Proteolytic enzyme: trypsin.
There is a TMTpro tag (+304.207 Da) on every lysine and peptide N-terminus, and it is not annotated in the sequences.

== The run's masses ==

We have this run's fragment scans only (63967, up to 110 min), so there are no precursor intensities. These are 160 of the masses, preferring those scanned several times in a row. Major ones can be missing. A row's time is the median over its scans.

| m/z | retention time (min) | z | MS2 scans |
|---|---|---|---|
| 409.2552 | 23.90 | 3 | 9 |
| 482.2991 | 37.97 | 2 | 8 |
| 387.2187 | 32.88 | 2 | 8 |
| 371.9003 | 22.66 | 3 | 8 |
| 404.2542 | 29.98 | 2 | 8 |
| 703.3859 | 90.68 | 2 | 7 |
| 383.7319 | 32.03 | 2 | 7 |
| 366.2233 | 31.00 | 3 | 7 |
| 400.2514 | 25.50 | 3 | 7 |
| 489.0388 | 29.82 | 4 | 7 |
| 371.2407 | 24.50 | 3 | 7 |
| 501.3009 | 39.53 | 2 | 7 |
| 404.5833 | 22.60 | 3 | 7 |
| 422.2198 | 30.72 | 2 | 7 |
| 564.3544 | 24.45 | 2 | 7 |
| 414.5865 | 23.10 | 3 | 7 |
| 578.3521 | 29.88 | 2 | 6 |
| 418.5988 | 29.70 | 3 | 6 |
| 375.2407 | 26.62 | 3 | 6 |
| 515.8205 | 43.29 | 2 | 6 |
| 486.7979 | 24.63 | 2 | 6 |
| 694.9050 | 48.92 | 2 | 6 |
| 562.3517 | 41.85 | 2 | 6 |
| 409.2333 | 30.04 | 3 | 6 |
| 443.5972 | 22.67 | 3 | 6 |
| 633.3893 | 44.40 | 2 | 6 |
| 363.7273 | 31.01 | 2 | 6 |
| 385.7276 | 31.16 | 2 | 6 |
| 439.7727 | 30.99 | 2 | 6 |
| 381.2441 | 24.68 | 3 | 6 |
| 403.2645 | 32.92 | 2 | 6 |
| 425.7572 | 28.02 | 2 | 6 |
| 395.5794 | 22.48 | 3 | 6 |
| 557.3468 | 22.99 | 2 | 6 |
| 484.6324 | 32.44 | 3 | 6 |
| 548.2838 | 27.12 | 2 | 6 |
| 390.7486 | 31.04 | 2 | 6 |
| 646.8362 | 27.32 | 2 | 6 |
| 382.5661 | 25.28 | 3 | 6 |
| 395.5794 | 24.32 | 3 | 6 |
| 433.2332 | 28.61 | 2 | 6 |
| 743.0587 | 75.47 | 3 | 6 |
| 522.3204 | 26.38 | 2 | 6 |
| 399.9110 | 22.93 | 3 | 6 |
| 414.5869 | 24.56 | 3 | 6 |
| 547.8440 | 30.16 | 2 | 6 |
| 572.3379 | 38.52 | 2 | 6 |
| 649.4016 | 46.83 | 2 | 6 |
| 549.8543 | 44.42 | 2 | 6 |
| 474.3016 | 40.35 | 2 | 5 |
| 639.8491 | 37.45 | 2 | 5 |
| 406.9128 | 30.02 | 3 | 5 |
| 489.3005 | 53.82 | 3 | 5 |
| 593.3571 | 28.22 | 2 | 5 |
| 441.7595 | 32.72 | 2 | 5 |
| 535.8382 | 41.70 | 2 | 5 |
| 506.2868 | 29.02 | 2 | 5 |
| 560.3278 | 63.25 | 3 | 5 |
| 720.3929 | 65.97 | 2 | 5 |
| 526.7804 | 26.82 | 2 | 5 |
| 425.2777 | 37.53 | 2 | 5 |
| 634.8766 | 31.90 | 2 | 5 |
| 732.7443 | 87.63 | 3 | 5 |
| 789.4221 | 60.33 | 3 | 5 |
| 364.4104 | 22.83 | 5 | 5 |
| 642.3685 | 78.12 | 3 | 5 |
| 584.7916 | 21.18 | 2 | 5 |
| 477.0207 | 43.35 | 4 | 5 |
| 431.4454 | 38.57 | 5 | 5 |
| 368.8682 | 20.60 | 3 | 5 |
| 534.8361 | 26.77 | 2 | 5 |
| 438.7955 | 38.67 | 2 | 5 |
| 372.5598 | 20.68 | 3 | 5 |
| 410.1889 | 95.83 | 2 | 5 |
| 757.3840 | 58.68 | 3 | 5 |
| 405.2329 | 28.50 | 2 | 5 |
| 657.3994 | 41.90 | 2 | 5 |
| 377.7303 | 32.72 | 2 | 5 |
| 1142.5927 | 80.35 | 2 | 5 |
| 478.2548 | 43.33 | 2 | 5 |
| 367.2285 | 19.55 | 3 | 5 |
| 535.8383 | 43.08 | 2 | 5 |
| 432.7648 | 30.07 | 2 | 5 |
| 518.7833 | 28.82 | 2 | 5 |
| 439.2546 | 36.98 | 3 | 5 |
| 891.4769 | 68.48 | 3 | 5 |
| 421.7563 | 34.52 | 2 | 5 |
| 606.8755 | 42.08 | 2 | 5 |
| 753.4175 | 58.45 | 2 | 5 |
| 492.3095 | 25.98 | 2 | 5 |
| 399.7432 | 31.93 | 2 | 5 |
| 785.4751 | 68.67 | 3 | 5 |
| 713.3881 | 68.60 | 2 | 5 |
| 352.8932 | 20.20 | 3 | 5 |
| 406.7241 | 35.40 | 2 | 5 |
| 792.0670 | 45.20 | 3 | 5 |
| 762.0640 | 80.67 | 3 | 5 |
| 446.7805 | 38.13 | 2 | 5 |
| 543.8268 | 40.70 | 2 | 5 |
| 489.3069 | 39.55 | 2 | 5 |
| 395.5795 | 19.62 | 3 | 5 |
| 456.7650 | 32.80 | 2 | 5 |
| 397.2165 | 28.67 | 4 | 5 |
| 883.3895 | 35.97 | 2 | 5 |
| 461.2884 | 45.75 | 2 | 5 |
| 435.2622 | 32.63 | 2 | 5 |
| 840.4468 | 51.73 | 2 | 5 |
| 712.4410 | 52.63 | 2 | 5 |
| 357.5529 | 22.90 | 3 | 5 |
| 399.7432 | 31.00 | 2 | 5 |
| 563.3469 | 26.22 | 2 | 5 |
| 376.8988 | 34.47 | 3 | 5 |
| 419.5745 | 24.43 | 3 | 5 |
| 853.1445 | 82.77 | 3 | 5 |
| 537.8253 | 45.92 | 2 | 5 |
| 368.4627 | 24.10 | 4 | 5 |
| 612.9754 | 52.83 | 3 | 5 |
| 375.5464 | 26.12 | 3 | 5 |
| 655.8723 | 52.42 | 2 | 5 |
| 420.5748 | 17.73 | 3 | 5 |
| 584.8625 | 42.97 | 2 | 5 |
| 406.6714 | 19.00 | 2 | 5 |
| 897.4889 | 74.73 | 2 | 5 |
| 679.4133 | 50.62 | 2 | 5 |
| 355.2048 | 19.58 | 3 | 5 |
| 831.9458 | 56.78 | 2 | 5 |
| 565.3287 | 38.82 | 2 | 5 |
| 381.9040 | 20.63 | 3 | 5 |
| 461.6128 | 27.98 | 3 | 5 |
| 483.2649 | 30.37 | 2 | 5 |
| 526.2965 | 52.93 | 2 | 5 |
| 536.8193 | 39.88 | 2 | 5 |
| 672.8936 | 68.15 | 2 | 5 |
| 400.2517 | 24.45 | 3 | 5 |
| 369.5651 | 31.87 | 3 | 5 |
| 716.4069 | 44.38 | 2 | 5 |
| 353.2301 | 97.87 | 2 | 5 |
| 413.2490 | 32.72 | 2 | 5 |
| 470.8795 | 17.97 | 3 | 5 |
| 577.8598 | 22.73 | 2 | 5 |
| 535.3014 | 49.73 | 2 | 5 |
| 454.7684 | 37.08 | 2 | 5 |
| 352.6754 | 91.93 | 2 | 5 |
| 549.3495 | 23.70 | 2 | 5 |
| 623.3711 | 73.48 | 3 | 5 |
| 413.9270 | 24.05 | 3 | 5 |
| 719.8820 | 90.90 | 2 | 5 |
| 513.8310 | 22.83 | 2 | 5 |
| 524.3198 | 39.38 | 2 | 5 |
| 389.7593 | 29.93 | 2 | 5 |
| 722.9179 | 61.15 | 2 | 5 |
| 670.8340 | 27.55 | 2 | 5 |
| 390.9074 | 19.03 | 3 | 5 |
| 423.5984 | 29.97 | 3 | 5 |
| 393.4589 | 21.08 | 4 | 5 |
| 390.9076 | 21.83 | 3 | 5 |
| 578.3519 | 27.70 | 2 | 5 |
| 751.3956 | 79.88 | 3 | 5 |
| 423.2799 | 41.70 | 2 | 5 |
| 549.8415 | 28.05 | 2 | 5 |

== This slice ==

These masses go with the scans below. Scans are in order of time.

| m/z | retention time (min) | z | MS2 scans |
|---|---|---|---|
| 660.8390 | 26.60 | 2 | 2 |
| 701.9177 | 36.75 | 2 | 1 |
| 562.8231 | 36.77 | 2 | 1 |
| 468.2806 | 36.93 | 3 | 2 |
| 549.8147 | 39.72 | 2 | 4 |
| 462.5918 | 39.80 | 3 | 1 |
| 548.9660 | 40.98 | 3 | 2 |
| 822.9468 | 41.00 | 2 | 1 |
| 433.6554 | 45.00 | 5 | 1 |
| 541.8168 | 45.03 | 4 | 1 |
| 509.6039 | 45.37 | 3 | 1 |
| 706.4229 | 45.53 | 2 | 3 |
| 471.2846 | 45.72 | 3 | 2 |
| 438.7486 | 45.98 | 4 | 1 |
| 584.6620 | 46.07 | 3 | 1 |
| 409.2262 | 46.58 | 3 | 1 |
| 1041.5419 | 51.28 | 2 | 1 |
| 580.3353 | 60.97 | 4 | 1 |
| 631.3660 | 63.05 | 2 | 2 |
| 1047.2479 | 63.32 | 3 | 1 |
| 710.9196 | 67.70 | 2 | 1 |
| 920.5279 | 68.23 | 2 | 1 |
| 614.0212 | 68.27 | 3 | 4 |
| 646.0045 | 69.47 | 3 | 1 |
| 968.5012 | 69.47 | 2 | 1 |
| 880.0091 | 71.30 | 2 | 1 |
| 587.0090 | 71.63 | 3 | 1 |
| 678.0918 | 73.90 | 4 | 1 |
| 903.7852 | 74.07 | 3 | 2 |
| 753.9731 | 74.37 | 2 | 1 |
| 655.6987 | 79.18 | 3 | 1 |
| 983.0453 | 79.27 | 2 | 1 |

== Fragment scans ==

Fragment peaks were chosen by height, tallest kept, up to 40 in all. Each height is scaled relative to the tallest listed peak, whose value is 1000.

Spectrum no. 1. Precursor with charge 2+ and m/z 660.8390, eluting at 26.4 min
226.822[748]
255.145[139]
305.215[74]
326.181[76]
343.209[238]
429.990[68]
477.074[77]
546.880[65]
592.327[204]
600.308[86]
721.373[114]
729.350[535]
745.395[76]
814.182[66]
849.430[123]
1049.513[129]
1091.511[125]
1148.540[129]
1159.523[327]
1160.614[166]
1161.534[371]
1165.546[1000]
Ion assignments:
| m/z | ion |
|---|---|
| 343.209 | y3 +APR |
| 600.308 | y5 +QQ[+0.9840] |
| 729.350 | y6 +E |
| 592.327 | b3 +TAD |
| 721.373 | b4 +E |
| 849.430 | b5 +Q |
| 1049.513 | b7 +Q[+0.9840]A |
| 255.145 | y2-NH3 |
| 326.181 | y3-NH3 |
| 305.215 | intact tag |
Top candidate: TADEQQ[+0.9840]APR (secure)

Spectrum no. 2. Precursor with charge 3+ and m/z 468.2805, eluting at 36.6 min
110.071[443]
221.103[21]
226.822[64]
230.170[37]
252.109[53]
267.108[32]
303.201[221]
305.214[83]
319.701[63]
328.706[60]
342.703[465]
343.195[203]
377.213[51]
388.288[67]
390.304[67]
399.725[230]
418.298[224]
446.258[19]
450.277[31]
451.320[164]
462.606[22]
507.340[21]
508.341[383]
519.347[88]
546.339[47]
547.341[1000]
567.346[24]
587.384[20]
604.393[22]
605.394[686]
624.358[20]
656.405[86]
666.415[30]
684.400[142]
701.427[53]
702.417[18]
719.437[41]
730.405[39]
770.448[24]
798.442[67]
Ion assignments:
| m/z | ion |
|---|---|
| 451.320 | y1 +K |
| 508.341 | y2 +G |
| 605.394 | y3 +P |
| 303.201 | y3²⁺ |
| 719.437 | y4 +N |
| 418.298 | b1 +L |
| 547.341 | b2 +E |
| 684.400 | b3 +H |
| 342.703 | b3²⁺ |
| 798.442 | b4 +N |
| 399.725 | b4²⁺ |
| 587.384 | y3-H2O |
| 701.427 | y4-H2O |
| 702.417 | y4-NH3 |
| 390.304 | a1 |
| 519.347 | a2 |
| 656.405 | a3 |
| 770.448 | a4 |
| 462.606 | p-NH3³⁺ |
| 252.109 | internal-HN |
| 267.108 | internal-EH |
| 110.071 | immonium H |
| 305.214 | intact tag |
Top candidate: LEHNPGK (secure)

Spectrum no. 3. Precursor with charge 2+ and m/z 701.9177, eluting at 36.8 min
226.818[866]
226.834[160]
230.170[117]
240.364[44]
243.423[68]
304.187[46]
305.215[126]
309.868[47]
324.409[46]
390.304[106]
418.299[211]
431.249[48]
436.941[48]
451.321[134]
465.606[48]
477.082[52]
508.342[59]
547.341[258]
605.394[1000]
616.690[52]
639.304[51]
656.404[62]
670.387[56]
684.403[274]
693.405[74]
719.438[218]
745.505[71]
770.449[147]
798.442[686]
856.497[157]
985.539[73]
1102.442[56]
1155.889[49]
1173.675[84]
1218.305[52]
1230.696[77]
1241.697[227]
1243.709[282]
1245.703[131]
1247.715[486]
The same neutral mass as scan 2, in a different charge state and at about the same time. The peaks in common include that scan's b1, b2, b3, b4, y1, y2, y3 and y4.
Ion assignments:
| m/z | ion |
|---|---|
| 451.321 | y1 +K |
| 508.342 | y2 +G |
| 605.394 | y3 +P |
| 719.438 | y4 +N |
| 856.497 | y5 +H |
| 985.539 | y6 +E |
| 418.299 | b1 +L |
| 547.341 | b2 +E |
| 684.403 | b3 +H |
| 798.442 | b4 +N |
| 390.304 | a1 |
| 656.404 | a3 |
| 770.449 | a4 |
| 693.405 | p-NH3²⁺ |
| 305.215 | intact tag |
Top candidate: LEHNPGK (secure)

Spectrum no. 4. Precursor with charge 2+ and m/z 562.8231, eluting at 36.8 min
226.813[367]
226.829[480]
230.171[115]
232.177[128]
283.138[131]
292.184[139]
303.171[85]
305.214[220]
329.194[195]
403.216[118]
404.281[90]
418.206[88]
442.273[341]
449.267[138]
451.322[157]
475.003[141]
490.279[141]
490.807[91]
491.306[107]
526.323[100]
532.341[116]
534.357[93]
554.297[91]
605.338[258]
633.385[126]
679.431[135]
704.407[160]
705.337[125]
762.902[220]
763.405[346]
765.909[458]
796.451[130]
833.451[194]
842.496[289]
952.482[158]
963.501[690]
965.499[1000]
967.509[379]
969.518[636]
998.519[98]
Ion assignments:
| m/z | ion |
|---|---|
| 329.194 | y3 +PGR |
| 404.281 | b1 +V |
| 532.341 | b2 +Q |
| 633.385 | b3 +T |
| 796.451 | b4 +Y |
| 305.214 | intact tag |
Top candidate: VQTYPGR (probable)

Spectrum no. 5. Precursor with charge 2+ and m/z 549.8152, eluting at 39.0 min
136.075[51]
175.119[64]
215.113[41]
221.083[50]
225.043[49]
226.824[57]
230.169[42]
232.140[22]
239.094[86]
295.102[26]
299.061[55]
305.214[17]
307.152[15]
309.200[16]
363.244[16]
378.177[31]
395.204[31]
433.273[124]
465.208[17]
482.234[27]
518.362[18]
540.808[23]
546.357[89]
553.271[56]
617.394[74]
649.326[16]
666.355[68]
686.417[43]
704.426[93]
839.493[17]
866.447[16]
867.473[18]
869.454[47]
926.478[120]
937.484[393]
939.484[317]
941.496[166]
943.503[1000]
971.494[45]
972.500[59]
Ion assignments:
| m/z | ion |
|---|---|
| 175.119 | y1 +R |
| 232.140 | y2 +G |
| 395.204 | y3 +Y |
| 482.234 | y4 +S |
| 553.271 | y5 +A |
| 666.355 | y6 +I |
| 433.273 | b1 +Q |
| 546.357 | b2 +I |
| 617.394 | b3 +A |
| 704.426 | b4 +S |
| 215.113 | y2-NH3 |
| 378.177 | y3-NH3 |
| 465.208 | y4-NH3 |
| 649.326 | y6-NH3 |
| 686.417 | b4-H2O |
| 518.362 | a2 |
| 540.808 | p-H2O²⁺ |
| 136.075 | immonium Y |
| 305.214 | intact tag |
Top candidate: QIASYGR (secure)

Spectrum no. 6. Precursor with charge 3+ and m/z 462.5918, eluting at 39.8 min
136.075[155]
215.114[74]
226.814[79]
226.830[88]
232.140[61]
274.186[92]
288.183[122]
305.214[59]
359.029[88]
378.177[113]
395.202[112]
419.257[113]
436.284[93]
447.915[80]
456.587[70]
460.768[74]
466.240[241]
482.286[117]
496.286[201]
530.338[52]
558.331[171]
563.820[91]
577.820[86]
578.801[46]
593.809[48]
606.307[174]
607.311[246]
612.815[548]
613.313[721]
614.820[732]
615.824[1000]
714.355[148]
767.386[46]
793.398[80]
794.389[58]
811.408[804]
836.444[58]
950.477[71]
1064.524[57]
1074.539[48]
Ion assignments:
| m/z | ion |
|---|---|
| 232.140 | y2 +GR |
| 395.202 | y3 +Y |
| 466.240 | y4 +A |
| 613.313 | y5 +F |
| 714.355 | y6 +T |
| 811.408 | y7 +P |
| 419.257 | b1 +N |
| 288.183 | b2²⁺ +R |
| 460.768 | b5²⁺ +PTF |
| 496.286 | b6²⁺ +A |
| 577.820 | b7²⁺ +Y |
| 215.114 | y2-NH3 |
| 378.177 | y3-NH3 |
| 793.398 | y7-H2O |
| 794.389 | y7-NH3 |
| 950.477 | y8-NH3 |
| 558.331 | b2-NH3 |
| 456.587 | p-H2O³⁺ |
| 136.075 | immonium Y |
| 305.214 | intact tag |
Top candidate: NRPTFAYGR (secure)

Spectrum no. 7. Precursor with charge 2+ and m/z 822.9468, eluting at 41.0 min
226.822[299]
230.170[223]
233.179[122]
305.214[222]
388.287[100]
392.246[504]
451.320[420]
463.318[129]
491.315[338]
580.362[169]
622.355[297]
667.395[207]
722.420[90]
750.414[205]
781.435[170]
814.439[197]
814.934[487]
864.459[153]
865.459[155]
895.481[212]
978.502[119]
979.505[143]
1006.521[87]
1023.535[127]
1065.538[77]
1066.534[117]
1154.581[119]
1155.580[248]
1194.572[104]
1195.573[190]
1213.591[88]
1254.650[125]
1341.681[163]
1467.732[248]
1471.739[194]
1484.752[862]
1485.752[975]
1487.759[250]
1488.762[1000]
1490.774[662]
Ion assignments:
| m/z | ion |
|---|---|
| 451.320 | y1 +K |
| 580.362 | y2 +E |
| 667.395 | y3 +S |
| 781.435 | y4 +N |
| 895.481 | y5 +N |
| 1023.535 | y6 +Q |
| 1154.581 | y7 +M |
| 392.246 | b1 +S |
| 491.315 | b2 +V |
| 622.355 | b3 +M |
| 750.414 | b4 +Q |
| 864.459 | b5 +N |
| 978.502 | b6 +N |
| 1065.538 | b7 +S |
| 1194.572 | b8 +E |
| 1006.521 | y6-NH3 |
| 463.318 | a2 |
| 722.420 | a4 |
| 814.439 | p-NH3²⁺ |
| 305.214 | intact tag |
| 865.459 | b5 M+1 |
| 979.505 | b6 M+1 |
Top candidate: SVMQNNSEK (secure)

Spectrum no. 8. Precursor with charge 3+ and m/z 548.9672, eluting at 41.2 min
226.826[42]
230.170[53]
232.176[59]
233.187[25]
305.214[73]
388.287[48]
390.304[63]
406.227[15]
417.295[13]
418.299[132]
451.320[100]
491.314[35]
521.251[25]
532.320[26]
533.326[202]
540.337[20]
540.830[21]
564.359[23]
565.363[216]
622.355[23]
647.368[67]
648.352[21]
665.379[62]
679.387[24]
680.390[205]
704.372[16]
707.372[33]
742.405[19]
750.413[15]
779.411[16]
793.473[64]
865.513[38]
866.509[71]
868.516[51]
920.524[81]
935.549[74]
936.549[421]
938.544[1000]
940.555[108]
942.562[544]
Same neutral mass as scan 7, at another charge and at about the same time. The peaks in common include that scan's b2, b3, b4 and y1.
Ion assignments:
| m/z | ion |
|---|---|
| 451.320 | y1 +K |
| 491.314 | b2 +SV |
| 622.355 | b3 +M |
| 750.413 | b4 +Q |
| 305.214 | intact tag |
Top candidate: SVMQNNSEK (probable)

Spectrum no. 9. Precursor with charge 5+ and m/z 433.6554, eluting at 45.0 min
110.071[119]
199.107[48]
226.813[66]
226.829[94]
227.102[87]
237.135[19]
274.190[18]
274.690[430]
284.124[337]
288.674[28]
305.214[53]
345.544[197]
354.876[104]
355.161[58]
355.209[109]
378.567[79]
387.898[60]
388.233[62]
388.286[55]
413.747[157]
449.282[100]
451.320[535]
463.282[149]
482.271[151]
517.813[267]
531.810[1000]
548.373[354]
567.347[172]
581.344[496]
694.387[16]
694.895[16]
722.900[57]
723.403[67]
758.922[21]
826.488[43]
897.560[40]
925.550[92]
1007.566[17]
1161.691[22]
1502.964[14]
Ion assignments:
| m/z | ion |
|---|---|
| 451.320 | y1 +K |
| 548.373 | y2 +P |
| 274.690 | y2²⁺ |
| 288.674 | b2²⁺ +RD |
| 826.488 | b4 +IH |
| 413.747 | b4²⁺ |
| 925.550 | b5 +V |
| 463.282 | b5²⁺ |
| 531.810 | b6²⁺ +H |
| 354.876 | b6³⁺ |
| 1161.691 | b7 +V |
| 581.344 | b7²⁺ |
| 387.898 | b7³⁺ |
| 694.387 | b9²⁺ +PE |
| 722.900 | b10²⁺ +G |
| 482.271 | b10³⁺ |
| 897.560 | a5 |
| 199.107 | internal-TP |
| 227.102 | internal-PE |
| 237.135 | internal-HV |
| 284.124 | internal-PEG |
| 355.161 | internal-PEGA |
| 110.071 | immonium H |
| 305.214 | intact tag |
| 355.209 | b6³⁺ M+1 |
| 388.233 | b7³⁺ M+1 |
| 694.895 | b9²⁺ M+1 |
| 723.403 | b10²⁺ M+1 |
Top candidate: RDIHVHVPEGATPK (secure)

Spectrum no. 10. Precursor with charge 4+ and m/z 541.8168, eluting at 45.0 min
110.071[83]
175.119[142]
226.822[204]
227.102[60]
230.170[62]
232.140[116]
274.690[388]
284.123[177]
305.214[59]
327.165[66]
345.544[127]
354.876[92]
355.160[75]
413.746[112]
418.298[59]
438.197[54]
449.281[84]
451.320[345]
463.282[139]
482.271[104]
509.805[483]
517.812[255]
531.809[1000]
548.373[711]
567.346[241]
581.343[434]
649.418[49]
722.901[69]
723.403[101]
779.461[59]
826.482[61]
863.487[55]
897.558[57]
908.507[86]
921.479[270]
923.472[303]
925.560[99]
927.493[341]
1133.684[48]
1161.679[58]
Same neutral mass as scan 9, in a different charge state and at about the same time. Shared peaks include that scan's b6³⁺, b7, b7²⁺, b10²⁺, b10³⁺, y1, y2 and y2²⁺.
Ion assignments:
| m/z | ion |
|---|---|
| 451.320 | y1 +K |
| 548.373 | y2 +P |
| 274.690 | y2²⁺ |
| 649.418 | y3 +T |
| 826.482 | b4 |
| 413.746 | b4²⁺ |
| 925.560 | b5 +V |
| 463.282 | b5²⁺ |
| 531.809 | b6²⁺ +H |
| 354.876 | b6³⁺ |
| 1161.679 | b7 +V |
| 581.343 | b7²⁺ |
| 722.901 | b10²⁺ +PEG |
| 482.271 | b10³⁺ |
| 897.558 | a5 |
| 1133.684 | a7 |
| 227.102 | internal-PE |
| 284.123 | internal-PEG |
| 327.165 | internal-GATP |
| 355.160 | internal-PEGA |
| 110.071 | immonium H |
| 305.214 | intact tag |
| 723.403 | b10²⁺ M+1 |
Top candidate: RDIHVHVPEGATPK (secure)

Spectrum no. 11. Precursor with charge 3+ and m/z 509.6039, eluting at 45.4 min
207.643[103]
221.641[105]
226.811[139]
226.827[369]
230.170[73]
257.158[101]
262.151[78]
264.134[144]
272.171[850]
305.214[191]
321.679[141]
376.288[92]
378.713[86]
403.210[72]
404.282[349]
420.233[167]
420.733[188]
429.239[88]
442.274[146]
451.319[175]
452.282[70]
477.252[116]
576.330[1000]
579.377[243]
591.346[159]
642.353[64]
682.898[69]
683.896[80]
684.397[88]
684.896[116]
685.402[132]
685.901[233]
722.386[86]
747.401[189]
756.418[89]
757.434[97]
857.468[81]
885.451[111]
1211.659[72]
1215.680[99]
Ion assignments:
| m/z | ion |
|---|---|
| 591.346 | y5 |
| 722.386 | y6 +M |
| 885.451 | y7 +Y |
| 442.274 | b1 +H |
| 221.641 | b1²⁺ |
| 257.158 | b2²⁺ +A |
| 642.353 | b3 +E |
| 321.679 | b3²⁺ |
| 403.210 | b4²⁺ +Y |
| 305.214 | intact tag |
Top candidate: HAEYMTTLTR (probable)

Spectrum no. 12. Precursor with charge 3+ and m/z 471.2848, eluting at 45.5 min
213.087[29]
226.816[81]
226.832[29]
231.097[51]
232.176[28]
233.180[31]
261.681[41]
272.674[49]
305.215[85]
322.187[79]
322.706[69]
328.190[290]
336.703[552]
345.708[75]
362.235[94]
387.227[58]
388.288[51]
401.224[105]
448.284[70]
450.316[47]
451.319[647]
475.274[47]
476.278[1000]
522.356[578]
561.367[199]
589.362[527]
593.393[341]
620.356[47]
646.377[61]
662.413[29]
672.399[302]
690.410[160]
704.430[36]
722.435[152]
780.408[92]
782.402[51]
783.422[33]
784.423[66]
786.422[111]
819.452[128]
Ion assignments:
| m/z | ion |
|---|---|
| 451.319 | y1 +K |
| 522.356 | y2 +A |
| 261.681 | y2²⁺ |
| 593.393 | y3 +A |
| 722.435 | y4 +E |
| 362.235 | b1 +G |
| 476.278 | b2 +N |
| 589.362 | b3 +L |
| 690.410 | b4 +T |
| 819.452 | b5 +E |
| 704.430 | y4-H2O |
| 672.399 | b4-H2O |
| 448.284 | a2 |
| 561.367 | a3 |
| 662.413 | a4 |
| 213.087 | internal-TE-H2O |
| 231.097 | internal-TE |
| 305.215 | intact tag |
Top candidate: GNLTEAAK (secure)

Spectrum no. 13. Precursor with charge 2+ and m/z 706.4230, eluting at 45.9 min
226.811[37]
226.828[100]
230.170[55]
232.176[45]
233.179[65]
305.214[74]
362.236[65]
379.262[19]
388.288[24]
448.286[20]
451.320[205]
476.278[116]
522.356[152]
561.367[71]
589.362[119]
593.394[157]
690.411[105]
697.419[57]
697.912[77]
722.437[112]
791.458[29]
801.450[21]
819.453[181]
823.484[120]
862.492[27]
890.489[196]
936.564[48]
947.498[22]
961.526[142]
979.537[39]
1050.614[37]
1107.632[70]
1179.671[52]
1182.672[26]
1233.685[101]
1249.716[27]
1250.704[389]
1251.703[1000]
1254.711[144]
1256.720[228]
The same neutral mass as scan 12, at another charge and at about the same time. Recurring here: scan 12's b2, b3, b4, b5, y1, y2, y3 and y4.
Ion assignments:
| m/z | ion |
|---|---|
| 451.320 | y1 +K |
| 522.356 | y2 +A |
| 593.394 | y3 +A |
| 722.437 | y4 +E |
| 823.484 | y5 +T |
| 936.564 | y6 +L |
| 1050.614 | y7 +N |
| 362.236 | b1 +G |
| 476.278 | b2 +N |
| 589.362 | b3 +L |
| 690.411 | b4 +T |
| 819.453 | b5 +E |
| 890.489 | b6 +A |
| 961.526 | b7 +A |
| 801.450 | b5-H2O |
| 448.286 | a2 |
| 561.367 | a3 |
| 791.458 | a5 |
| 862.492 | a6 |
| 697.419 | p-H2O²⁺ |
| 697.912 | p-NH3²⁺ |
| 305.214 | intact tag |
Top candidate: GNLTEAAK (secure)

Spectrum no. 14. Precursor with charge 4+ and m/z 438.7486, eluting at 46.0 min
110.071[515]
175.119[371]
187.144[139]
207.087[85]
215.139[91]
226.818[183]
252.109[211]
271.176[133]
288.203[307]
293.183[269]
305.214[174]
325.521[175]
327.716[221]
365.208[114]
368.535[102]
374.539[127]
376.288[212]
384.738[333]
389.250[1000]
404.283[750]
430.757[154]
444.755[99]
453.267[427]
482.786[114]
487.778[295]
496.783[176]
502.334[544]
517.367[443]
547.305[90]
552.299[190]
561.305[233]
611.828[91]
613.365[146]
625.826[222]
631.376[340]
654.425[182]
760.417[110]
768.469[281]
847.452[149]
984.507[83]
Ion assignments:
| m/z | ion |
|---|---|
| 175.119 | y1 +R |
| 288.203 | y2 +L |
| 389.250 | y3 +T |
| 502.334 | y4 +L |
| 631.376 | y5 +E |
| 760.417 | y6 +E |
| 847.452 | y7 +S |
| 984.507 | y8 +H |
| 404.283 | b1 +V |
| 517.367 | b2 +L |
| 654.425 | b3 +H |
| 327.716 | b3²⁺ |
| 768.469 | b4 +N |
| 384.738 | b4²⁺ |
| 453.267 | b5²⁺ +H |
| 496.783 | b6²⁺ +S |
| 561.305 | b7²⁺ +E |
| 374.539 | b7³⁺ |
| 625.826 | b8²⁺ +E |
| 271.176 | y2-NH3 |
| 613.365 | y5-H2O |
| 444.755 | b5-NH3²⁺ |
| 487.778 | b6-H2O²⁺ |
| 552.299 | b7-H2O²⁺ |
| 376.288 | a1 |
| 187.144 | internal-LT-CO |
| 215.139 | internal-LT |
| 252.109 | internal-HN |
| 110.071 | immonium H |
| 305.214 | intact tag |
Top candidate: VLHNHSEELTLR (secure)

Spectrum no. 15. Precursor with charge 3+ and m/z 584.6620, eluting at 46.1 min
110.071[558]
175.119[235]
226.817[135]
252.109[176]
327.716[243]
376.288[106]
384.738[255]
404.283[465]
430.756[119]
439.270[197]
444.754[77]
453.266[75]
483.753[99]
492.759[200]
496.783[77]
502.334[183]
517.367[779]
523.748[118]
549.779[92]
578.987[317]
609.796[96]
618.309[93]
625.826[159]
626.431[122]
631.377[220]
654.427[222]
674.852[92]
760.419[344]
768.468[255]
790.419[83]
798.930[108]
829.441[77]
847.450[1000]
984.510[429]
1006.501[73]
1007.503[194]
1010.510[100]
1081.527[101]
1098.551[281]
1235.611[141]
The same neutral mass as scan 14, in a different charge state and at about the same time. The peaks in common include scan 14's b6²⁺, b8²⁺, y1, y4, y5, y6, y7 and y8.
Ion assignments:
| m/z | ion |
|---|---|
| 175.119 | y1 +R |
| 502.334 | y4 +LTL |
| 631.377 | y5 +E |
| 760.419 | y6 +E |
| 847.450 | y7 +S |
| 984.510 | y8 +H |
| 492.759 | y8²⁺ |
| 1098.551 | y9 +N |
| 549.779 | y9²⁺ |
| 1235.611 | y10 +H |
| 618.309 | y10²⁺ |
| 674.852 | y11²⁺ +L |
| 404.283 | b1 +V |
| 517.367 | b2 +L |
| 654.427 | b3 +H |
| 327.716 | b3²⁺ |
| 768.468 | b4 +N |
| 384.738 | b4²⁺ |
| 453.266 | b5²⁺ +H |
| 496.783 | b6²⁺ +S |
| 625.826 | b8²⁺ +EE |
| 829.441 | y7-H2O |
| 483.753 | y8-H2O²⁺ |
| 1081.527 | y9-NH3 |
| 609.796 | y10-NH3²⁺ |
| 444.754 | b5-NH3²⁺ |
| 376.288 | a1 |
| 626.431 | a3 |
| 578.987 | p-NH3³⁺ |
| 252.109 | internal-HN |
| 110.071 | immonium H |
Top candidate: VLHNHSEELTLR (secure)

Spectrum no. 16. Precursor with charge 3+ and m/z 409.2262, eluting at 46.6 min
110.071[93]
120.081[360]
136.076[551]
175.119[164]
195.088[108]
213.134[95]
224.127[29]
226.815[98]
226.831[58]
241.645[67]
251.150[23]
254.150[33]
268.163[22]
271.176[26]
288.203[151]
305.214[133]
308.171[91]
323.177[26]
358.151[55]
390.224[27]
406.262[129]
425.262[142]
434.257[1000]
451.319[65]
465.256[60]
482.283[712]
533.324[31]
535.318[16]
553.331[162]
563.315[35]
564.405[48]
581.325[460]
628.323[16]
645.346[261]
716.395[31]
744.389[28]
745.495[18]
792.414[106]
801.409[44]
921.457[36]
Ion assignments:
| m/z | ion |
|---|---|
| 175.119 | y1 +R |
| 288.203 | y2 +L |
| 425.262 | y3 +H |
| 213.134 | y3²⁺ |
| 482.283 | y4 +G |
| 241.645 | y4²⁺ |
| 645.346 | y5 +Y |
| 323.177 | y5²⁺ |
| 792.414 | y6 +F |
| 434.257 | b1 +E |
| 581.325 | b2 +F |
| 744.389 | b3 +Y |
| 801.409 | b4 +G |
| 271.176 | y2-NH3 |
| 465.256 | y4-NH3 |
| 628.323 | y5-NH3 |
| 563.315 | b2-H2O |
| 406.262 | a1 |
| 553.331 | a2 |
| 716.395 | a3 |
| 195.088 | internal-GH |
| 251.150 | internal-HL |
| 308.171 | internal-GHL |
| 358.151 | internal-YGH |
| 110.071 | immonium H |
| 120.081 | immonium F |
| 136.076 | immonium Y |
| 305.214 | intact tag |
Top candidate: EFYGHLR (secure)

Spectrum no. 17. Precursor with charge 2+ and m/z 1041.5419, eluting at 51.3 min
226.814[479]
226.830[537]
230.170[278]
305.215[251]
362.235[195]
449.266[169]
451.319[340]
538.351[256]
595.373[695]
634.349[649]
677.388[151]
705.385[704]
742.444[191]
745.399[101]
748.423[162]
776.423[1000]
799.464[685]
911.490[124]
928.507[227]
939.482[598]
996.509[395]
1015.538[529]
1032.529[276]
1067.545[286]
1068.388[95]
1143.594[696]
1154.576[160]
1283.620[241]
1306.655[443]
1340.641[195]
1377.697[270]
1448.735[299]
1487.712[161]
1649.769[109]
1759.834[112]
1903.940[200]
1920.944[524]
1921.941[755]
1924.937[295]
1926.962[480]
Ion assignments:
| m/z | ion |
|---|---|
| 451.319 | y1 +K |
| 538.351 | y2 +S |
| 595.373 | y3 +G |
| 742.444 | y4 +F |
| 799.464 | y5 +G |
| 928.507 | y6 +E |
| 1015.538 | y7 +S |
| 1143.594 | y9 +GA |
| 1306.655 | y10 +Y |
| 1377.697 | y11 +A |
| 1448.735 | y12 +A |
| 362.235 | b1 +G |
| 449.266 | b2 +S |
| 634.349 | b4 +GQ |
| 705.385 | b5 +A |
| 776.423 | b6 +A |
| 939.482 | b7 +Y |
| 996.509 | b8 +G |
| 1067.545 | b9 +A |
| 1154.576 | b10 +S |
| 1283.620 | b11 +E |
| 1340.641 | b12 +G |
| 1487.712 | b13 +F |
| 677.388 | a5 |
| 748.423 | a6 |
| 911.490 | a7 |
| 1032.529 | p-H2O²⁺ |
| 305.215 | intact tag |
Top candidate: GSGQAAYGASEGFGSK (secure)

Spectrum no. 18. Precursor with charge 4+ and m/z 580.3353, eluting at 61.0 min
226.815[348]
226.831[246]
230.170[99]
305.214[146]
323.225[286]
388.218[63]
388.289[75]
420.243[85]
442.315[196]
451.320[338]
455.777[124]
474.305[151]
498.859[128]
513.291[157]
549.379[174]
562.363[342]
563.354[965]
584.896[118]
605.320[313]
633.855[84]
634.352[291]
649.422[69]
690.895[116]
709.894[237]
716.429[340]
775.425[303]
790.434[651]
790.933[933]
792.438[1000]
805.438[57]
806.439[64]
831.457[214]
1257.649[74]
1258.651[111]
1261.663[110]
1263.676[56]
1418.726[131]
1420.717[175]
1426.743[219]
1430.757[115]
Ion assignments:
| m/z | ion |
|---|---|
| 451.320 | y1 +K |
| 442.315 | y2²⁺ +K |
| 498.859 | y3²⁺ +L |
| 549.379 | y4²⁺ +T |
| 584.896 | y5²⁺ +A |
| 649.422 | y6²⁺ +E |
| 420.243 | b1 +D |
| 605.320 | b3 +QG |
| 775.425 | b5 +LG |
| 305.214 | intact tag |
Top candidate: DQGLGMDEATLKK (secure)

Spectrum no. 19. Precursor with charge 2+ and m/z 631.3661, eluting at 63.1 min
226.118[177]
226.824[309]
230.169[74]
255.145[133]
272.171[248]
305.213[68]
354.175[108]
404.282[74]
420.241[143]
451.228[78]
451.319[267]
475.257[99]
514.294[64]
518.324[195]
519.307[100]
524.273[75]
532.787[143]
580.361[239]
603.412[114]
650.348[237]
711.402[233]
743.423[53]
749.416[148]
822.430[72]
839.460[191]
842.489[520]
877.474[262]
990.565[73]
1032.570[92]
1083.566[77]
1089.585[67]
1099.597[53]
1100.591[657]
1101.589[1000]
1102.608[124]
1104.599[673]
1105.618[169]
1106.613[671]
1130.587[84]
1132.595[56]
Ion assignments:
| m/z | ion |
|---|---|
| 272.171 | y2 +PR |
| 743.423 | y6 |
| 842.489 | y7 +V |
| 420.241 | b1 +D |
| 519.307 | b2 +V |
| 650.348 | b3 +M |
| 749.416 | b4 +V |
| 877.474 | b5 +Q |
| 990.565 | b6 +I |
| 255.145 | y2-NH3 |
| 305.213 | intact tag |
Top candidate: DVMVQIPR (secure)

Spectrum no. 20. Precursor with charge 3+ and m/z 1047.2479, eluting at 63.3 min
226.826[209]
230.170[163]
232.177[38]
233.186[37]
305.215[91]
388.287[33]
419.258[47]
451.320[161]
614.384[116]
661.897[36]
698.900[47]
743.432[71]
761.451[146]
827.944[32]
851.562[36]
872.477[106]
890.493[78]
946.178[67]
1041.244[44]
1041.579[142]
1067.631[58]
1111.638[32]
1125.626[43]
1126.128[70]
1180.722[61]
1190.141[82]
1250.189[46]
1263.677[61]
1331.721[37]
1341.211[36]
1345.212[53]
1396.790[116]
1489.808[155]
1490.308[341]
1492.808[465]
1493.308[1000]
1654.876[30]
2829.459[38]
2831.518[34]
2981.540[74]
Ion assignments:
| m/z | ion |
|---|---|
| 451.320 | y1 +K |
| 614.384 | y2 +Y |
| 761.451 | y3 +F |
| 890.493 | y4 +E |
| 661.897 | y5²⁺ +K |
| 743.432 | y6²⁺ +Y |
| 872.477 | y8²⁺ +EE |
| 419.258 | b1 +N |
| 851.562 | b2 +K |
| 1067.631 | b4 +SE |
| 1180.722 | b5 +I |
| 1396.790 | b7 +TD |
| 698.900 | b7²⁺ |
| 1654.876 | b9 +EE |
| 827.944 | b9²⁺ |
| 1125.626 | b11²⁺ +YK |
| 1190.141 | b12²⁺ +E |
| 1263.677 | b13²⁺ +F |
| 1345.212 | b14²⁺ +Y |
| 1041.244 | p-H2O³⁺ |
| 1041.579 | p-NH3³⁺ |
| 305.215 | intact tag |
| 1126.128 | b11²⁺ M+1 |
Top candidate: NKSEITDEEYKEFYK (secure)

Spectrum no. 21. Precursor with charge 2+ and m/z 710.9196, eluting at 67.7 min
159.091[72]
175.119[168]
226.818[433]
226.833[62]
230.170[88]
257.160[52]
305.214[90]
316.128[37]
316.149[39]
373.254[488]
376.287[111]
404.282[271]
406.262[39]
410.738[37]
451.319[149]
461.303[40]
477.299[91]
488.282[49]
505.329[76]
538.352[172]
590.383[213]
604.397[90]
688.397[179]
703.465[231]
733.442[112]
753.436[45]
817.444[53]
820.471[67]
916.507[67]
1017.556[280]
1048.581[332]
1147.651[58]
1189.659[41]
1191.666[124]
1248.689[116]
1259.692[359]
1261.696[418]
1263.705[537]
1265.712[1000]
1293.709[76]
Ion assignments:
| m/z | ion |
|---|---|
| 175.119 | y1 +R |
| 373.254 | y3 +VV |
| 488.282 | y4 +D |
| 688.397 | y6 +SL |
| 817.444 | y7 +Q[+0.9840] |
| 916.507 | y8 +V |
| 1017.556 | y9 +T |
| 404.282 | b1 +V |
| 505.329 | b2 +T |
| 604.397 | b3 +V |
| 733.442 | b4 +Q[+0.9840] |
| 820.471 | b5 +S |
| 1048.581 | b7 +LD |
| 1147.651 | b8 +V |
| 257.160 | y2-NH3 |
| 376.287 | a1 |
| 316.149 | internal-VQ[+0.9840]S |
| 305.214 | intact tag |
Top candidate: VTVQ[+0.9840]SLDVVR (secure)

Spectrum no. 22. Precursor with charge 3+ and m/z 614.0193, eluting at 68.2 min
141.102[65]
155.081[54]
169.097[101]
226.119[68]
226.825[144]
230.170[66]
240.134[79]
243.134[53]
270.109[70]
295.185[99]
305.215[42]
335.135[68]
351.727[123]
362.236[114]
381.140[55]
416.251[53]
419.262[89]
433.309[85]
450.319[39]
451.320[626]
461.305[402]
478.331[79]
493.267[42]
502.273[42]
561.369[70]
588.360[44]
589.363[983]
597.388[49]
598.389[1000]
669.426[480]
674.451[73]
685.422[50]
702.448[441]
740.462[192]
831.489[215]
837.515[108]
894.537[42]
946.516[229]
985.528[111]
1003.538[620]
Ion assignments:
| m/z | ion |
|---|---|
| 451.320 | y1 +K |
| 598.389 | y2 +F |
| 669.426 | y3 +A |
| 740.462 | y4 +A |
| 837.515 | y5 +P |
| 419.262 | y5²⁺ |
| 894.537 | y6 +G |
| 362.236 | b1 +G |
| 461.305 | b2 +V |
| 589.363 | b3 +Q |
| 702.448 | b4 +L |
| 831.489 | b5 +E |
| 946.516 | b6 +D |
| 1003.538 | b7 +G |
| 685.422 | b4-NH3 |
| 985.528 | b7-H2O |
| 433.309 | a2 |
| 561.369 | a3 |
| 674.451 | a4 |
| 141.102 | internal-PA-CO |
| 155.081 | internal-GP |
| 169.097 | internal-PA |
| 226.119 | internal-GPA |
| 240.134 | internal-PAA |
| 243.134 | internal-LE |
| 270.109 | internal-DGP |
| 305.215 | intact tag |
Top candidate: GVQLEDGPAAFK (secure)

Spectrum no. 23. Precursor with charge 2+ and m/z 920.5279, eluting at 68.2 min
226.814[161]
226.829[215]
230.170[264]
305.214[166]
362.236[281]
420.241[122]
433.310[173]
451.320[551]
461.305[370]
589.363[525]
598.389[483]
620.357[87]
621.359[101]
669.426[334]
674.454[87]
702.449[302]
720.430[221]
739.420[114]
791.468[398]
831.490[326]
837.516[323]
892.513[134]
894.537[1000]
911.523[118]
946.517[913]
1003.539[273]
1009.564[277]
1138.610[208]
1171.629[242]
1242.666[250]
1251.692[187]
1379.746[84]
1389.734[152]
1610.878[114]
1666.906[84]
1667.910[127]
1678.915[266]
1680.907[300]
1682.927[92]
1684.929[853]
The same neutral mass as scan 22, in a different charge state and at about the same time. Recurring here: that scan's b5, b6, b7, y1, y2, y3, y5 and y6.
Ion assignments:
| m/z | ion |
|---|---|
| 451.320 | y1 +K |
| 598.389 | y2 +F |
| 669.426 | y3 +A |
| 837.516 | y5 +PA |
| 894.537 | y6 +G |
| 1009.564 | y7 +D |
| 1138.610 | y8 +E |
| 1251.692 | y9 +L |
| 1379.746 | y10 +Q |
| 362.236 | b1 +G |
| 461.305 | b2 +V |
| 589.363 | b3 +Q |
| 702.449 | b4 +L |
| 831.490 | b5 +E |
| 946.517 | b6 +D |
| 1003.539 | b7 +G |
| 1171.629 | b9 +PA |
| 1242.666 | b10 +A |
| 1389.734 | b11 +F |
| 433.310 | a2 |
| 674.454 | a4 |
| 911.523 | p-H2O²⁺ |
| 305.214 | intact tag |
Top candidate: GVQLEDGPAAFK (secure)

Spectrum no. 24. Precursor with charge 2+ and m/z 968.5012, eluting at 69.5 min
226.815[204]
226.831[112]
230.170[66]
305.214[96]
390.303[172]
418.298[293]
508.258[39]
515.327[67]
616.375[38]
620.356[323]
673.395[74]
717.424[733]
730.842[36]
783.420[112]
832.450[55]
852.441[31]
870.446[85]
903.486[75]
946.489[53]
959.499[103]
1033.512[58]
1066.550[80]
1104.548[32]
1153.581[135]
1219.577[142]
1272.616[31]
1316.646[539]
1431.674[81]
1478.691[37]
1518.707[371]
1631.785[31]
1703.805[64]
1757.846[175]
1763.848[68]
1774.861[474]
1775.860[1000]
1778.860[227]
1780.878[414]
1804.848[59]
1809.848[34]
Ion assignments:
| m/z | ion |
|---|---|
| 515.327 | y5 |
| 616.375 | y6 +T |
| 717.424 | y7 +T |
| 832.450 | y8 +D |
| 903.486 | y9 +A |
| 1066.550 | y10 +Y |
| 1153.581 | y11 +S |
| 1316.646 | y12 +Y |
| 1431.674 | y13 +D |
| 1518.707 | y14 +S |
| 418.298 | b1 +I |
| 620.356 | b3 +SD |
| 783.420 | b4 +Y |
| 870.446 | b5 +S |
| 1033.512 | b6 +Y |
| 1104.548 | b7 +A |
| 1219.577 | b8 +D |
| 1478.691 | b11 +TTG |
| 852.441 | b5-H2O |
| 390.303 | a1 |
| 959.499 | p-H2O²⁺ |
| 305.214 | intact tag |
Top candidate: ISDYSYADTTGLGIR (secure)

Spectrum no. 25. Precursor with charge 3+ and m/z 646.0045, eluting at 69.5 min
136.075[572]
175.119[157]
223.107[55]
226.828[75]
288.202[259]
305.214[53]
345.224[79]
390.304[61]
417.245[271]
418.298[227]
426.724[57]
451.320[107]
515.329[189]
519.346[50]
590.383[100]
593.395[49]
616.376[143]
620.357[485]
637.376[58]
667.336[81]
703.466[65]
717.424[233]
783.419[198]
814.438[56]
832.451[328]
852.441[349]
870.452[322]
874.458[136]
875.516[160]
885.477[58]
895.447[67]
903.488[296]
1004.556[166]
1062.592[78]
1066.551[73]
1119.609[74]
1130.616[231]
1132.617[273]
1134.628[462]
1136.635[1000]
The same neutral mass as scan 24, in a different charge state and at about the same time. Recurring here: that scan's b4, b5, y5, y6, y7, y8, y9 and y10.
Ion assignments:
| m/z | ion |
|---|---|
| 175.119 | y1 +R |
| 288.202 | y2 +I |
| 345.224 | y3 +G |
| 515.329 | y5 +GL |
| 616.376 | y6 +T |
| 717.424 | y7 +T |
| 832.451 | y8 +D |
| 903.488 | y9 +A |
| 1066.551 | y10 +Y |
| 418.298 | b1 +I |
| 620.357 | b3 +SD |
| 783.419 | b4 +Y |
| 870.452 | b5 +S |
| 814.438 | y8-H2O |
| 885.477 | y9-H2O |
| 852.441 | b5-H2O |
| 390.304 | a1 |
| 136.075 | immonium Y |
| 305.214 | intact tag |
Top candidate: ISDYSYADTTGLGIR (secure)
Apparently also in the isolation window: LTALGDELR (2+), giving y3 417.245, b2 519.346, b3 590.383, b4 703.466, y8 874.458, b6 875.516, b7 1004.556

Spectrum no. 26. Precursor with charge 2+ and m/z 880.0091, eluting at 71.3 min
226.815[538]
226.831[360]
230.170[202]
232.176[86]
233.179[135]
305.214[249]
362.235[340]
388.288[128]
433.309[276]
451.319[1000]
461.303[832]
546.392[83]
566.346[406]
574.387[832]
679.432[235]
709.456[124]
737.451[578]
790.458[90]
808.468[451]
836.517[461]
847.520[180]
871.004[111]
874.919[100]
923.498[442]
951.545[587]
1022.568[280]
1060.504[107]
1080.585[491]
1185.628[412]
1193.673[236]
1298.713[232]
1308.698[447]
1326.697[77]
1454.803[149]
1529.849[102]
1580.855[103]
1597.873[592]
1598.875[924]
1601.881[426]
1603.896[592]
Ion assignments:
| m/z | ion |
|---|---|
| 451.319 | y1 +K |
| 566.346 | y2 +D |
| 679.432 | y3 +I |
| 808.468 | y4 +E |
| 923.498 | y5 +D |
| 1022.568 | y6 +V |
| 1185.628 | y7 +Y |
| 1298.713 | y8 +I |
| 362.235 | b1 +G |
| 461.303 | b2 +V |
| 574.387 | b3 +I |
| 737.451 | b4 +Y |
| 836.517 | b5 +V |
| 951.545 | b6 +D |
| 1080.585 | b7 +E |
| 1193.673 | b8 +I |
| 1308.698 | b9 +D |
| 790.458 | y4-H2O |
| 433.309 | a2 |
| 546.392 | a3 |
| 709.456 | a4 |
| 871.004 | p-H2O²⁺ |
| 305.214 | intact tag |
Top candidate: GVIYVDEIDK (secure)

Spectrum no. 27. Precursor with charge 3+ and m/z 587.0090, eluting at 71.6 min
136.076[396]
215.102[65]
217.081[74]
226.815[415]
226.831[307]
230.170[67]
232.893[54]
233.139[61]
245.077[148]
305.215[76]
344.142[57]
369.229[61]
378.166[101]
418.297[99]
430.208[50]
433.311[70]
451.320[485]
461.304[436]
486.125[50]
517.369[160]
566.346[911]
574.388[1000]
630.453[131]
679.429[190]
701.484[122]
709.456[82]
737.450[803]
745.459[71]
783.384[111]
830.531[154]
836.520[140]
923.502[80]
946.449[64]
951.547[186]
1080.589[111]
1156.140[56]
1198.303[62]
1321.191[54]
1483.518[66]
Same neutral mass as scan 26, in a different charge state and at about the same time. Shared peaks include that scan's b4, b5, b6, b7, y1, y2, y3 and y5.
Ion assignments:
| m/z | ion |
|---|---|
| 451.320 | y1 +K |
| 566.346 | y2 +D |
| 679.429 | y3 +I |
| 923.502 | y5 +DE |
| 461.304 | b2 +GV |
| 574.388 | b3 +I |
| 737.450 | b4 +Y |
| 836.520 | b5 +V |
| 951.547 | b6 +D |
| 1080.589 | b7 +E |
| 433.311 | a2 |
| 709.456 | a4 |
| 215.102 | internal-VD |
| 217.081 | internal-DE-CO |
| 245.077 | internal-DE |
| 344.142 | internal-VDE |
| 378.166 | internal-YVD |
| 136.076 | immonium Y |
| 305.215 | intact tag |
Top candidate: GVIYVDEIDK (secure)

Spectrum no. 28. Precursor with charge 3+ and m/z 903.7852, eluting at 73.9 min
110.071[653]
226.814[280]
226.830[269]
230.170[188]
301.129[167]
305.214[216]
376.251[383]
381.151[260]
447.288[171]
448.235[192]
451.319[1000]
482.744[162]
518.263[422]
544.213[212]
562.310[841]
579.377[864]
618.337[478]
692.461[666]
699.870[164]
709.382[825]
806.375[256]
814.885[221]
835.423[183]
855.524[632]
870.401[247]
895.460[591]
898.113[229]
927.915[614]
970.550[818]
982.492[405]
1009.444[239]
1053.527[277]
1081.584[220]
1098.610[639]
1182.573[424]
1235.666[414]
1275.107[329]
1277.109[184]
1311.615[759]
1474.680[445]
Ion assignments:
| m/z | ion |
|---|---|
| 451.319 | y1 +K |
| 579.377 | y2 +Q |
| 692.461 | y3 +L |
| 855.524 | y4 +Y |
| 970.550 | y5 +D |
| 1098.610 | y6 +Q |
| 1235.666 | y7 +H |
| 618.337 | y7²⁺ |
| 699.870 | y8²⁺ +Y |
| 376.251 | b1 +A |
| 447.288 | b2 +A |
| 562.310 | b3 +D |
| 709.382 | b4 +F |
| 895.460 | b5 +W |
| 982.492 | b6 +S |
| 1053.527 | b7 +A |
| 1182.573 | b8 +E |
| 1311.615 | b9 +E |
| 1474.680 | b10 +Y |
| 806.375 | b11²⁺ +H |
| 870.401 | b12²⁺ +Q |
| 927.915 | b13²⁺ +D |
| 1009.444 | b14²⁺ +Y |
| 1081.584 | y6-NH3 |
| 898.113 | p-NH3³⁺ |
| 301.129 | internal-YH |
| 381.151 | internal-HQD |
| 544.213 | internal-YHQD |
| 110.071 | immonium H |
| 305.214 | intact tag |
Top candidate: AADFWSAEEYHQDYLQK (secure)

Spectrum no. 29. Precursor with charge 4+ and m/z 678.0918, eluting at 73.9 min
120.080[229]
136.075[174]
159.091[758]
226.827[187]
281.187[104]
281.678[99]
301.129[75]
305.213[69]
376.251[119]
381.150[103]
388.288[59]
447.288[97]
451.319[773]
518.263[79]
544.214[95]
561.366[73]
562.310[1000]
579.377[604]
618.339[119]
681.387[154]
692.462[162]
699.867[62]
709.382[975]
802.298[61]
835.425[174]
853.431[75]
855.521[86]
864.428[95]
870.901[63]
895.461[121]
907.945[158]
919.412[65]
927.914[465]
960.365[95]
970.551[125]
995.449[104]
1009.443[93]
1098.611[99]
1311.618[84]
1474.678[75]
The same neutral mass as scan 28, in a different charge state and at about the same time. Recurring here: that scan's y1, y2, y3, y4, y5, y6, y7²⁺ and y8²⁺.
Ion assignments:
| m/z | ion |
|---|---|
| 451.319 | y1 +K |
| 579.377 | y2 +Q |
| 692.462 | y3 +L |
| 855.521 | y4 +Y |
| 970.551 | y5 +D |
| 1098.611 | y6 +Q |
| 618.339 | y7²⁺ +H |
| 699.867 | y8²⁺ +Y |
| 864.428 | y11²⁺ +AEE |
| 907.945 | y12²⁺ +S |
| 376.251 | b1 +A |
| 447.288 | b2 +A |
| 562.310 | b3 +D |
| 709.382 | b4 +F |
| 895.461 | b5 +W |
| 1311.618 | b9 |
| 1474.678 | b10 +Y |
| 927.914 | b13²⁺ +HQD |
| 1009.443 | b14²⁺ +Y |
| 561.366 | y2-H2O |
| 281.678 | y2-NH3²⁺ |
| 681.387 | a4 |
| 301.129 | internal-YH |
| 381.150 | internal-HQD |
| 544.214 | internal-YHQD |
| 120.080 | immonium F |
| 136.075 | immonium Y |
| 159.091 | immonium W |
| 305.213 | intact tag |
Top candidate: AADFWSAEEYHQDYLQK (secure)

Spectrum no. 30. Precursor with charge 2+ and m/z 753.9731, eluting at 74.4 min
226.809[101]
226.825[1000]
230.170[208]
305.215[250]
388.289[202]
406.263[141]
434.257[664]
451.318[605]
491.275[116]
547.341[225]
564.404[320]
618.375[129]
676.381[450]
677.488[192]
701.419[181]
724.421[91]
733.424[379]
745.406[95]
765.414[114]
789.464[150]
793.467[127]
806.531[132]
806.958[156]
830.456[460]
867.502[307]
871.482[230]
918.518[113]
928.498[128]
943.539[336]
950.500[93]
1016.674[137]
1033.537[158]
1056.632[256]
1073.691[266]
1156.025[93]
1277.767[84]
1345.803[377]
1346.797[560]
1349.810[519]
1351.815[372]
Ion assignments:
| m/z | ion |
|---|---|
| 451.318 | y1 +K |
| 564.404 | y2 +L |
| 677.488 | y3 +I |
| 806.531 | y4 +E |
| 1016.674 | y6 +PI |
| 1073.691 | y7 +G |
| 434.257 | b1 +E |
| 491.275 | b2 +G |
| 701.419 | b4 +PI |
| 830.456 | b5 +E |
| 943.539 | b6 +I |
| 1056.632 | b7 +L |
| 406.263 | a1 |
| 305.215 | intact tag |
Top candidate: EGPIEILK (secure)

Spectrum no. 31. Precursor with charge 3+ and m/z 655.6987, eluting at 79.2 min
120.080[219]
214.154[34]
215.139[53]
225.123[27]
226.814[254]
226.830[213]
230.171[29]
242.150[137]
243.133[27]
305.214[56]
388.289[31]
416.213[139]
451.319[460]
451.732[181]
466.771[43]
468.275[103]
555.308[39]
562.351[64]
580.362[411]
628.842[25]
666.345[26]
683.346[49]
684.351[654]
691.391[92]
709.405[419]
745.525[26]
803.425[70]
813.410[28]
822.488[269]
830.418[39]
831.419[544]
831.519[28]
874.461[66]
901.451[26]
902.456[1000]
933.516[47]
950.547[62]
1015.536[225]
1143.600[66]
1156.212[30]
Ion assignments:
| m/z | ion |
|---|---|
| 451.319 | y1 +K |
| 580.362 | y2 +E |
| 709.405 | y3 +E |
| 822.488 | y4 +L |
| 950.547 | y5 +Q |
| 468.275 | b1 +Y |
| 555.308 | b2 +S |
| 684.351 | b3 +E |
| 831.419 | b4 +F |
| 902.456 | b5 +A |
| 1015.536 | b6 +L |
| 1143.600 | b7 +Q |
| 562.351 | y2-H2O |
| 691.391 | y3-H2O |
| 933.516 | y5-NH3 |
| 466.771 | y5-H2O²⁺ |
| 666.345 | b3-H2O |
| 813.410 | b4-H2O |
| 803.425 | a4 |
| 874.461 | a5 |
| 214.154 | internal-LQ-CO |
| 215.139 | internal-LE-CO |
| 225.123 | internal-LE-H2O |
| 242.150 | internal-LQ |
| 243.133 | internal-LE |
| 120.080 | immonium F |
| 305.214 | intact tag |
Top candidate: YSEFALQLEEK (secure)

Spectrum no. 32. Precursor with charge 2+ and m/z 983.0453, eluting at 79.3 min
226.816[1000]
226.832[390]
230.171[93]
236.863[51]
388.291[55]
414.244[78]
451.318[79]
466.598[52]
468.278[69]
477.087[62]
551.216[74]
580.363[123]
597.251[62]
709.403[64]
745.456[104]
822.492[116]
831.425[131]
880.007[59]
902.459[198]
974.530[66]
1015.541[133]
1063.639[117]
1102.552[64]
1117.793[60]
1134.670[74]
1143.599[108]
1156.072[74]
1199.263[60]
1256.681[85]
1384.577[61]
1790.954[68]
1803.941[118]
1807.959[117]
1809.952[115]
The same neutral mass as scan 31, in a different charge state and at about the same time. Shared peaks include scan 31's b4, b5, b6, b7, y1, y2, y3 and y4.
Ion assignments:
| m/z | ion |
|---|---|
| 451.318 | y1 +K |
| 580.363 | y2 +E |
| 709.403 | y3 +E |
| 822.492 | y4 +L |
| 1063.639 | y6 +LQ |
| 1134.670 | y7 +A |
| 468.278 | b1 +Y |
| 831.425 | b4 +SEF |
| 902.459 | b5 +A |
| 1015.541 | b6 +L |
| 1143.599 | b7 +Q |
| 1256.681 | b8 +L |
| 974.530 | p-NH3²⁺ |
Top candidate: YSEFALQLEEK (secure)

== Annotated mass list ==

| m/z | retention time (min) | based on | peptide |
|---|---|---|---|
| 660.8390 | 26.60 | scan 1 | TADEQQ[+0.9840]APR |
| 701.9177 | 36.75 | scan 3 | LEHNPGK |
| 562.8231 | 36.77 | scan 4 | VQTYPGR |
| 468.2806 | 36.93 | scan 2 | LEHNPGK |
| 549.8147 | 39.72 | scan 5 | QIASYGR |
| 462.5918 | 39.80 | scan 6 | NRPTFAYGR |
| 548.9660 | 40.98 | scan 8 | SVMQNNSEK |
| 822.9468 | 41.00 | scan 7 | SVMQNNSEK |
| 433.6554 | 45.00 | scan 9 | RDIHVHVPEGATPK |
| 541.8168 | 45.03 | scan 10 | RDIHVHVPEGATPK |
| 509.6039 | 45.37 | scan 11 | HAEYMTTLTR |
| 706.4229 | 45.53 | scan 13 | GNLTEAAK |
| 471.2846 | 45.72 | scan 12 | GNLTEAAK |
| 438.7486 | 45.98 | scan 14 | VLHNHSEELTLR |
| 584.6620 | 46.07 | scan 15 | VLHNHSEELTLR |
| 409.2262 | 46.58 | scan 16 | EFYGHLR |
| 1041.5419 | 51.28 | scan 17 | GSGQAAYGASEGFGSK |
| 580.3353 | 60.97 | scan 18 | DQGLGMDEATLKK |
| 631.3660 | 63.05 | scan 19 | DVMVQIPR |
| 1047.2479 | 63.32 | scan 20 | NKSEITDEEYKEFYK |
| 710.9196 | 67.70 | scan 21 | VTVQ[+0.9840]SLDVVR |
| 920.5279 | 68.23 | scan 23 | GVQLEDGPAAFK |
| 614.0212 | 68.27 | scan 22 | GVQLEDGPAAFK |
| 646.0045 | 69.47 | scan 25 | ISDYSYADTTGLGIR |
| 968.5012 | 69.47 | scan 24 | ISDYSYADTTGLGIR |
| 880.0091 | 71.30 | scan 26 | GVIYVDEIDK |
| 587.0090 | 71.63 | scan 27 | GVIYVDEIDK |
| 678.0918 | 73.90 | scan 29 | AADFWSAEEYHQDYLQK |
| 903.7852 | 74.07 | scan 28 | AADFWSAEEYHQDYLQK |
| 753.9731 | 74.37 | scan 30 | EGPIEILK |
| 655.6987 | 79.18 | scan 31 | YSEFALQLEEK |
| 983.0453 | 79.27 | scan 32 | YSEFALQLEEK |